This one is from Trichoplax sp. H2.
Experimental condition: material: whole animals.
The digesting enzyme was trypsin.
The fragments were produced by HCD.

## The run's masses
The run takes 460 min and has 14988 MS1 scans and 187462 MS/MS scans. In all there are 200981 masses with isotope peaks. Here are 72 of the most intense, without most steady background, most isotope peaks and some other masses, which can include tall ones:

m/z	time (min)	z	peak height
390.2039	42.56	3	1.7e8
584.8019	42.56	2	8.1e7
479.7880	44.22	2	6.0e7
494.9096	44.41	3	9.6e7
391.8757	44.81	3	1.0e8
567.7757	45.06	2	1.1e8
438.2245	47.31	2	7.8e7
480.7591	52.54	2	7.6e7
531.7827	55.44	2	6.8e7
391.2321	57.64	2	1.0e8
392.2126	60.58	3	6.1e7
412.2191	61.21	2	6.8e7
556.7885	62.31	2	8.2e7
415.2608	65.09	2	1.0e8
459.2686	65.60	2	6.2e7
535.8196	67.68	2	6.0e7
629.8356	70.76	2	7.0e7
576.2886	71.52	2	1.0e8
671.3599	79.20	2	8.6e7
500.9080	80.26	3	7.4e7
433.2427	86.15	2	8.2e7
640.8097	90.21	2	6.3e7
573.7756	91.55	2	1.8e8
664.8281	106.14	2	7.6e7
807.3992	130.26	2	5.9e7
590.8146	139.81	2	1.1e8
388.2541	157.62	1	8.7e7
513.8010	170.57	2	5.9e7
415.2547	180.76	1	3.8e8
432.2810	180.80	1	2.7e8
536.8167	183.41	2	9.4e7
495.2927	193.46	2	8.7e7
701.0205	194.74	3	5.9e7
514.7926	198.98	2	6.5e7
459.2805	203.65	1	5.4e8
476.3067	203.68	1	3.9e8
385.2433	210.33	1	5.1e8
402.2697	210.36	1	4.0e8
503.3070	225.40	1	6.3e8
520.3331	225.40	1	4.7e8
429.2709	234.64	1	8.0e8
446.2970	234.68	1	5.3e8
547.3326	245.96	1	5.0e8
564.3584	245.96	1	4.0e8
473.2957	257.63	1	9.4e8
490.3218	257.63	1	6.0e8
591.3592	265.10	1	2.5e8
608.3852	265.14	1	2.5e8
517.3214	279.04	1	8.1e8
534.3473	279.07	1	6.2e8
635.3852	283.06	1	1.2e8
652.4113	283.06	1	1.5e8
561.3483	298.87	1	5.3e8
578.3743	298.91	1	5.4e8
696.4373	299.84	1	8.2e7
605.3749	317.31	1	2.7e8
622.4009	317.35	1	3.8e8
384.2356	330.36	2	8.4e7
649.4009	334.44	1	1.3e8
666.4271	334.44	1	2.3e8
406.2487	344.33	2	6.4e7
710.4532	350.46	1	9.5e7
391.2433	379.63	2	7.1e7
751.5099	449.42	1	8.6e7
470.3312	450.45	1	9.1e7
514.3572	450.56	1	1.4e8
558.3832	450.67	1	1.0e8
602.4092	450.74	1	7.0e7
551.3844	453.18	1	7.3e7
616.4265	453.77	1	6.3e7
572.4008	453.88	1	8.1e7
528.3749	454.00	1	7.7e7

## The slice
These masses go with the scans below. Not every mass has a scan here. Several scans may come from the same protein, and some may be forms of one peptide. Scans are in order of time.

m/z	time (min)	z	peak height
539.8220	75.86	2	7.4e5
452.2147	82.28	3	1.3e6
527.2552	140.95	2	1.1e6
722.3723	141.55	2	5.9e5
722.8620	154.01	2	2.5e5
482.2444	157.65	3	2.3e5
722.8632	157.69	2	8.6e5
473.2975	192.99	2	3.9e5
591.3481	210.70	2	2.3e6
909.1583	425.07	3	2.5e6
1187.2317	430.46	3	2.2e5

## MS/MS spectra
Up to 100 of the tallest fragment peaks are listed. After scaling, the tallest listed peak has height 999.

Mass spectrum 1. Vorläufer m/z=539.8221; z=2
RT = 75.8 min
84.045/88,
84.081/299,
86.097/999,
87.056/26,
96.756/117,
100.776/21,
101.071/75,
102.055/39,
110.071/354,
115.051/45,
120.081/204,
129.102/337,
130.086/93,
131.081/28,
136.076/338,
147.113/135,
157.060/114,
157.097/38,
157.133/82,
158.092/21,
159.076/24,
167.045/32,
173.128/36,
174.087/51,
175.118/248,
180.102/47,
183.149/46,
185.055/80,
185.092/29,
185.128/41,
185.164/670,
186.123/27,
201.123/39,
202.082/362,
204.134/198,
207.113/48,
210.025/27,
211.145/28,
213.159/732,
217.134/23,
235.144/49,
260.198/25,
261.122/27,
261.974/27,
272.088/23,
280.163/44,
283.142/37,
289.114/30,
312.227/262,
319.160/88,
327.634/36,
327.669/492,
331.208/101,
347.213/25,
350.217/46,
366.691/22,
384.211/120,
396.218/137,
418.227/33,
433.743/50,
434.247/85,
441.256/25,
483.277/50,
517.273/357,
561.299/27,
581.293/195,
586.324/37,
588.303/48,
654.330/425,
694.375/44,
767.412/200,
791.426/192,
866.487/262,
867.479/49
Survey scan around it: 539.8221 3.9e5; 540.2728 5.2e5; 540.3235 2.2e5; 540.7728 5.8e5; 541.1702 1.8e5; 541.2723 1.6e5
Identified fragments: 84.045 -> immonium E-H2O, 86.097 -> immonium L/I, 102.055 -> immonium E, 110.071 -> immonium H, 129.102 -> int GV-CO, 157.097 -> int GV, 158.092 -> y1-NH3, 175.118 -> y1, 185.164 -> a2, 213.159 -> b2, 312.227 -> b3, 319.160 -> y6-NH3++, 327.669 -> y6++, 331.208 -> y3, 350.217 -> int VIH, 384.211 -> y7++, 433.743 -> y8++, 483.277 -> y9++, 517.273 -> y5, 654.330 -> y6, 767.412 -> y7, 866.487 -> y8
Top candidate: LVVIHGEGVR
Est. probability: 99%
Alternative assignments: n/a
Protein: Eukaryotic translation initiation factor 3 subunit B (TRIADDRAFT_21889, B3RPX9, Trichoplax adhaerens)
Probably co-isolated: SNSPIYVDGK/2 at m/z 540.27, with 147.113 -> y1, 202.082 -> b2, 204.134 -> y2, 289.114 -> b3, 418.227 -> y4, 581.293 -> y5, 694.375 -> y6, 791.426 -> y7

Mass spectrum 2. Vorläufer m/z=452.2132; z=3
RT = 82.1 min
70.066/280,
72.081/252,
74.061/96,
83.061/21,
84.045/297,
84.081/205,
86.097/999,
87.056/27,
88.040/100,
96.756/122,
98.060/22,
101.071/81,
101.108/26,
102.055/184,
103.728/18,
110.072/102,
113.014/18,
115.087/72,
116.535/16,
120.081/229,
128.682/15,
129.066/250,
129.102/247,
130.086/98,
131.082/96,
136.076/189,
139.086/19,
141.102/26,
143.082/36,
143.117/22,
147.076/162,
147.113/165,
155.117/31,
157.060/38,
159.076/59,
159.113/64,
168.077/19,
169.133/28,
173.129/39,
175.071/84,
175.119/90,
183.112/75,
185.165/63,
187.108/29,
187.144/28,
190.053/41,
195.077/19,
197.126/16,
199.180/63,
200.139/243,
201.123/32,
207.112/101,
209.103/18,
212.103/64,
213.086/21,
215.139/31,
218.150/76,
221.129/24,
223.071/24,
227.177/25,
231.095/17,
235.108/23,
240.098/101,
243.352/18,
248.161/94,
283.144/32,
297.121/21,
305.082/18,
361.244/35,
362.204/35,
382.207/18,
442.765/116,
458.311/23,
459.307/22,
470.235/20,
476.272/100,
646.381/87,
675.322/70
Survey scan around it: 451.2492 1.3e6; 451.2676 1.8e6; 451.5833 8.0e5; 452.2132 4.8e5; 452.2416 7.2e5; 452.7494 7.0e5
Identified fragments: 74.061 -> y1++, 84.045 -> immonium E-H2O, 84.081 -> immonium K-NH3, 86.097 -> immonium L/I, 88.040 -> immonium D, 101.108 -> immonium K, 102.055 -> immonium E, 110.072 -> immonium H, 120.081 -> immonium F, 129.102 -> y1-H2O, 130.086 -> y1-NH3, 136.076 -> immonium Y, 147.076 -> a2, 147.113 -> y1, 157.060 -> b2-H2O, 175.071 -> b2, 200.139 -> y2-H2O, 201.123 -> y2-NH3, 218.150 -> y2, 470.235 -> y4
Top candidate: SSASFYELHDAK
Est. probability: 85%
Alternative assignments: anything else, 15%
Protein: Eukaryotic translation initiation factor 3 subunit B (TRIADDRAFT_21889, B3RPX9, Trichoplax adhaerens)

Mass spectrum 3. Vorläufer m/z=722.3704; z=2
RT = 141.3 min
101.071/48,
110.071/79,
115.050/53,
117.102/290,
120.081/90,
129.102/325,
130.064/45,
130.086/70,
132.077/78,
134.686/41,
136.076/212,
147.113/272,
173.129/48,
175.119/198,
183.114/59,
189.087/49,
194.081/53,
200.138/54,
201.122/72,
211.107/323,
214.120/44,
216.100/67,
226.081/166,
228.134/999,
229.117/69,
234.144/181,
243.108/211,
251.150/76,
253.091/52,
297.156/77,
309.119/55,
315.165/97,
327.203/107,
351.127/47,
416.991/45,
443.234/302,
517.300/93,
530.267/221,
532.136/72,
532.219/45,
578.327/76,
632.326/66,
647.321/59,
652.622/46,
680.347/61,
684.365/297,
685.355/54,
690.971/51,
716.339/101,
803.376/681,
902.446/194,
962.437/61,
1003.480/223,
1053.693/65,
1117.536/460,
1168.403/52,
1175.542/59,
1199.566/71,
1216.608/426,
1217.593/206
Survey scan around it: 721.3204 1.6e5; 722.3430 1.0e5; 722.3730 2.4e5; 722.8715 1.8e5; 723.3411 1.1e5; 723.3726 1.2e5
Identified fragments: 101.071 -> immonium Q, 173.129 -> int TV-CO, 175.119 -> y1, 183.114 -> int TV-H2O, 200.138 -> a2, 201.122 -> int TV, 211.107 -> b2-NH3, 214.120 -> int VN, 216.100 -> int NT, 228.134 -> b2, 297.156 -> int VNT-H2O, 315.165 -> int VNT, 327.203 -> b3, 443.234 -> y4, 530.267 -> y5, 716.339 -> y6, 803.376 -> y7, 902.446 -> y8, 1003.480 -> y9, 1117.536 -> y10, 1199.566 -> y11-NH3, 1216.608 -> y11
Top candidate: VQVNTVSWSPNGR
Est. probability: 99%
Alternative assignments: n/a
Protein: Eukaryotic translation initiation factor 3 subunit B (TRIADDRAFT_21889, B3RPX9, Trichoplax adhaerens)

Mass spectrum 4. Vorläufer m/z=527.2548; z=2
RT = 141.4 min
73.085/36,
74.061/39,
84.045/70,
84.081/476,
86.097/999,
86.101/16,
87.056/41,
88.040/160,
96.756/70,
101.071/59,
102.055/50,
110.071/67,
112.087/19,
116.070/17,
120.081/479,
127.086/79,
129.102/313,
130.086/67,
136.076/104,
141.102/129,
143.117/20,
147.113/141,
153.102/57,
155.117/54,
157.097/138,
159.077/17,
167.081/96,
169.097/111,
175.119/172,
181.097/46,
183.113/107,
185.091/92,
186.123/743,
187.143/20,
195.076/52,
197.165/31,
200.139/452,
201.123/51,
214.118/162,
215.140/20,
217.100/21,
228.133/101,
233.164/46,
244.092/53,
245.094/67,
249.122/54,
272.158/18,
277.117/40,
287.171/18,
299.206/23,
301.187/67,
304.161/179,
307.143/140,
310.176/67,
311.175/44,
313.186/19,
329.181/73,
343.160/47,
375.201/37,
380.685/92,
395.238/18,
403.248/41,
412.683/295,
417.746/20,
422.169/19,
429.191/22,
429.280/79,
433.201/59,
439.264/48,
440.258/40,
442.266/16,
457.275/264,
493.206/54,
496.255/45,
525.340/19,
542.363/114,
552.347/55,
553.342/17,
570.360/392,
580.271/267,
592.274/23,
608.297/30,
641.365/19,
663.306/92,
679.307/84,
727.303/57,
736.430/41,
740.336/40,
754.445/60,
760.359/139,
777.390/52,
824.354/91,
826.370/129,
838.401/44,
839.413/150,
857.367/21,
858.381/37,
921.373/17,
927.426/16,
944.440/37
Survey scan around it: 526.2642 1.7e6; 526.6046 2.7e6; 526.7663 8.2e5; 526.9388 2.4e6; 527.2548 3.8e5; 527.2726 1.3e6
Identified fragments: 84.081 -> immonium K-NH3, 86.097 -> immonium L/I, 87.056 -> a1, 88.040 -> immonium D, 120.081 -> immonium F, 129.102 -> y1-H2O, 130.086 -> y1-NH3, 147.113 -> y1, 200.139 -> a2, 228.133 -> b2, 307.143 -> y2, 375.201 -> b3, 422.169 -> y3, 493.206 -> y4, 592.274 -> y5, 679.307 -> y6, 826.370 -> y7
Top candidate: NLFSVADC(cam)K
Est. probability: 99%
Alternative assignments: n/a
Protein: Eukaryotic translation initiation factor 3 subunit B (TRIADDRAFT_21889, B3RPX9, Trichoplax adhaerens)
Probably co-isolated: KGTGIIPSPM(ox)FEER/3 at m/z 526.60, with 175.119 -> y1, 186.123 -> b2, 287.171 -> b3, 304.161 -> y2, 433.201 -> y3, 457.275 -> b5, 570.360 -> b6, 580.271 -> y4, 727.303 -> y5, 754.445 -> b8, 824.354 -> y6

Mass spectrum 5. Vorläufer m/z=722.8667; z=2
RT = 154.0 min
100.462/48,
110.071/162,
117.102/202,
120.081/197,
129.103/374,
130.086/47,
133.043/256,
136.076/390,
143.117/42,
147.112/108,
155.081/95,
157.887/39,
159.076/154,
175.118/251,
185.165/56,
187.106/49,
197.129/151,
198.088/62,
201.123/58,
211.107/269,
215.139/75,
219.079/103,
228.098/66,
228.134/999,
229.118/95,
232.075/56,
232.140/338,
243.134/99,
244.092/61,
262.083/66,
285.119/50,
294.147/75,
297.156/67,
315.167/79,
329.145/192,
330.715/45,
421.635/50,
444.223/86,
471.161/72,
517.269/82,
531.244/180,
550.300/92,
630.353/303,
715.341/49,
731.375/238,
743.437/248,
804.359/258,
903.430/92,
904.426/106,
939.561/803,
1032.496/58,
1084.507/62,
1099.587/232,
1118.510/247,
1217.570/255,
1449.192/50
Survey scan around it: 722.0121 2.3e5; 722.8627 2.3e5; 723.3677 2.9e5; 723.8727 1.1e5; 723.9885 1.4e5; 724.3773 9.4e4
Against scan 3, this peptide measures about 0.99 Da heavier. Recurring here: scan 3's b2 and y1. Shifted by that mass: scan 3's y4 to 444.223, y7 to 804.359, y8 to 903.430, y10 to 1118.510.
Identified fragments: 175.118 -> y1, 211.107 -> b2-NH3, 228.134 -> b2, 232.140 -> y2, 297.156 -> int VNT-H2O, 315.167 -> int VNT, 444.223 -> y4, 531.244 -> y5, 804.359 -> y7, 903.430 -> y8, 904.426 -> y8 isotope, 1118.510 -> y10, 1217.570 -> y11
Top candidate: VQVNTVSWSPN(deam)GR
Est. probability: 90%
Alternative assignments: n/a
Protein: Eukaryotic translation initiation factor 3 subunit B (TRIADDRAFT_21889, B3RPX9, Trichoplax adhaerens)

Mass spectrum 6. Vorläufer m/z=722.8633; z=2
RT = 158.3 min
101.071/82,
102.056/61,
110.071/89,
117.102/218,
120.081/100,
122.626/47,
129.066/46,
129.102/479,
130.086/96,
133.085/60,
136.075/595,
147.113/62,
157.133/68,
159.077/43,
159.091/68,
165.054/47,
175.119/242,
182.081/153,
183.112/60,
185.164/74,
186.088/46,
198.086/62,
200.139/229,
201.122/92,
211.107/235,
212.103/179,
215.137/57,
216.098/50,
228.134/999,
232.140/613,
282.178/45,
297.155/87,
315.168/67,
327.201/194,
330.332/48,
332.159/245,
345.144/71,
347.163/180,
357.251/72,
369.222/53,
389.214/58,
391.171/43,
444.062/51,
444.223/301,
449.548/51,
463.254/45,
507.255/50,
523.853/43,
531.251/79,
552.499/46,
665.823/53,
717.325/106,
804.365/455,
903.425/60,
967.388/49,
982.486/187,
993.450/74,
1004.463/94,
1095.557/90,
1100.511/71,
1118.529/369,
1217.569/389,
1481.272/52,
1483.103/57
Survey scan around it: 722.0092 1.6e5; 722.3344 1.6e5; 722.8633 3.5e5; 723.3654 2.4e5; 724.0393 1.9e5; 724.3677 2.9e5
Same precursor as scan 5, but 4 min later. Recurring here: scan 5's y1, y2, y4, y5, y7, y8, y10 and y11.
Identified fragments: 101.071 -> immonium Q, 159.091 -> immonium W, 175.119 -> y1, 183.112 -> int TV-H2O, 198.086 -> int NT-H2O, 200.139 -> a2, 201.122 -> int TV, 211.107 -> b2-NH3, 216.098 -> int NT, 228.134 -> b2, 232.140 -> y2, 327.201 -> b3, 347.163 -> y3, 444.223 -> y4, 531.251 -> y5, 717.325 -> y6, 804.365 -> y7, 903.425 -> y8, 1004.463 -> y9, 1100.511 -> y10-H2O, 1118.529 -> y10, 1217.569 -> y11
Top candidate: VQVNTVSWSPN(deam)GR
Est. probability: 99%
Alternative assignments: n/a
Protein: Eukaryotic translation initiation factor 3 subunit B (TRIADDRAFT_21889, B3RPX9, Trichoplax adhaerens)

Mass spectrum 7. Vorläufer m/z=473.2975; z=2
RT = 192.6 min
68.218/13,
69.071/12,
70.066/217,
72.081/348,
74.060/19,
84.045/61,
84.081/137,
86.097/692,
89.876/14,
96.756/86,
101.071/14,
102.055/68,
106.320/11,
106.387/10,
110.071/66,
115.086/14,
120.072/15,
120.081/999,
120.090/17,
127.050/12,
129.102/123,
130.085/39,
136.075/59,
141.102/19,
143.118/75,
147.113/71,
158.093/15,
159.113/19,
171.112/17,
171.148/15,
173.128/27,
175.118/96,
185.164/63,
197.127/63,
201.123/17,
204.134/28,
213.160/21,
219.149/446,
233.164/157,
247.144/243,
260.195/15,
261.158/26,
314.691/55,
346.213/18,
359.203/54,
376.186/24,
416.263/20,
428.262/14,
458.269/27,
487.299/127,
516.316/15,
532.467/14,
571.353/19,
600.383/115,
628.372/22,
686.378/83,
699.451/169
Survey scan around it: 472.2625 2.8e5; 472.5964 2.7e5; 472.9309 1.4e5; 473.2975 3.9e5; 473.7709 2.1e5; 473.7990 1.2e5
Identified fragments: 72.081 -> immonium V, 84.045 -> immonium Q-NH3, 86.097 -> immonium L/I, 101.071 -> immonium Q, 120.081 -> immonium F, 158.093 -> y1-NH3, 175.118 -> y1, 185.164 -> int VL-CO, 213.160 -> int VL, 219.149 -> a2, 247.144 -> b2, 346.213 -> b3, 416.263 -> y3, 487.299 -> y4, 600.383 -> y5, 699.451 -> y6
Top candidate: FVVLAQLR
Est. probability: 99%
Alternative assignments: n/a
Protein: Eukaryotic translation initiation factor 3 subunit B (TRIADDRAFT_21889, B3RPX9, Trichoplax adhaerens)

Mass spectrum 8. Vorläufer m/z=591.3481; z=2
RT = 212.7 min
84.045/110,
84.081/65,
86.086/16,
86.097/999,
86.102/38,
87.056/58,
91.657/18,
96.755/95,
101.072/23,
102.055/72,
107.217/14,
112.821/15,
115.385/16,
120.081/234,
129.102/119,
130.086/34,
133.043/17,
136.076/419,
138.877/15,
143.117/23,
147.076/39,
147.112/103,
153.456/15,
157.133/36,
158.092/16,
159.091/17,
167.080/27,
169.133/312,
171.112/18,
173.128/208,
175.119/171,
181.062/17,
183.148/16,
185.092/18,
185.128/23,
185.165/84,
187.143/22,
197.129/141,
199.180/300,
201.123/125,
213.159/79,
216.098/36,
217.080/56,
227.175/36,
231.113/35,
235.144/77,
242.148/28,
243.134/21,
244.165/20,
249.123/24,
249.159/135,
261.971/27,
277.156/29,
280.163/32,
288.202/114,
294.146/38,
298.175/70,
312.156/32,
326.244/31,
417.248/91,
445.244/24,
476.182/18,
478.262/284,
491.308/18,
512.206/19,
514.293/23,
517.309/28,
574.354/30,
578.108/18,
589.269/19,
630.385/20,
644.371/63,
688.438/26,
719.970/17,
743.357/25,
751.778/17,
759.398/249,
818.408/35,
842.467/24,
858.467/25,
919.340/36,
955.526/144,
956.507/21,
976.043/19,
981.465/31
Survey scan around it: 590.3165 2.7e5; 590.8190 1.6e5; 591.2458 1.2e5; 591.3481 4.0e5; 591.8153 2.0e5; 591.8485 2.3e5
Identified fragments: 84.045 -> immonium E-H2O, 86.097 -> immonium L/I, 87.056 -> immonium N, 102.055 -> immonium E, 158.092 -> y1-NH3, 175.119 -> y1, 199.180 -> a2, 227.175 -> b2, 288.202 -> y2, 312.156 -> int PVD, 417.248 -> y3, 478.262 -> y8++, 644.371 -> y5, 759.398 -> y6, 858.467 -> y7, 955.526 -> y8
Top candidate: LIPVDNIELR
Est. probability: 99%
Alternative assignments: n/a
Protein: Eukaryotic translation initiation factor 3 subunit B (TRIADDRAFT_21889, B3RPX9, Trichoplax adhaerens)

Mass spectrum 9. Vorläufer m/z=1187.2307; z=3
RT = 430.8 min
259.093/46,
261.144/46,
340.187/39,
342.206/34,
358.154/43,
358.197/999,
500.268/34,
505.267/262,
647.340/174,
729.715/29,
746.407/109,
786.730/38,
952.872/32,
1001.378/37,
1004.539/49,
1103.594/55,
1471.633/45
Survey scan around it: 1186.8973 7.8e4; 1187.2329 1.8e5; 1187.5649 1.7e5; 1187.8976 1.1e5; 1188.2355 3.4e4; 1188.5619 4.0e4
Identified fragments: 259.093 -> int EE, 261.144 -> y2, 340.187 -> y3-H2O, 358.197 -> y3, 500.268 -> int KEEL, 505.267 -> y4, 1004.539 -> y8, 1103.594 -> y9
Top candidate: YEEEEKNTEDDYVEEVIEVLVKEELFPIE with an M+1 precursor
Est. probability: 55%
Alternative assignments: anything else, 45%
Protein: Eukaryotic translation initiation factor 3 subunit B (TRIADDRAFT_21889, B3RPX9, Trichoplax adhaerens), if the peptide is right

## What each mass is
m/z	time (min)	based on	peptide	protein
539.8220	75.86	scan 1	LVVIHGEGVR	Eukaryotic translation initiation factor 3 subunit B (B3RPX9)
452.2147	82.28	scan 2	SSASFYELHDAK	Eukaryotic translation initiation factor 3 subunit B (B3RPX9)
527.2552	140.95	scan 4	NLFSVADC(cam)K	Eukaryotic translation initiation factor 3 subunit B (B3RPX9)
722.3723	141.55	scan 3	VQVNTVSWSPNGR	Eukaryotic translation initiation factor 3 subunit B (B3RPX9)
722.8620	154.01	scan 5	VQVNTVSWSPN(deam)GR	Eukaryotic translation initiation factor 3 subunit B (B3RPX9)
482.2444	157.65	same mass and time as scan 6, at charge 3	VQVNTVSWSPN(deam)GR	Eukaryotic translation initiation factor 3 subunit B (B3RPX9)
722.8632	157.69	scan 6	VQVNTVSWSPN(deam)GR	Eukaryotic translation initiation factor 3 subunit B (B3RPX9)
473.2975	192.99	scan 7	FVVLAQLR	Eukaryotic translation initiation factor 3 subunit B (B3RPX9)
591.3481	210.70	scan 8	LIPVDNIELR	Eukaryotic translation initiation factor 3 subunit B (B3RPX9)
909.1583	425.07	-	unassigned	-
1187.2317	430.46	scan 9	YEEEEKNTEDDYVEEVIEVLVKEELFPIE with an M+1 precursor (uncertain)	Eukaryotic translation initiation factor 3 subunit B (B3RPX9), if the peptide is right

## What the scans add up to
- Scans 1, 2, 3, 4, 5, 6, 7 and 8: 6 peptides of Eukaryotic translation initiation factor 3 subunit B (TRIADDRAFT_21889, B3RPX9, Trichoplax adhaerens). These scans cover residues 392-400, 437-446, 461-482 and 494-514 of its 694 residues. Scan 9 may belong here too.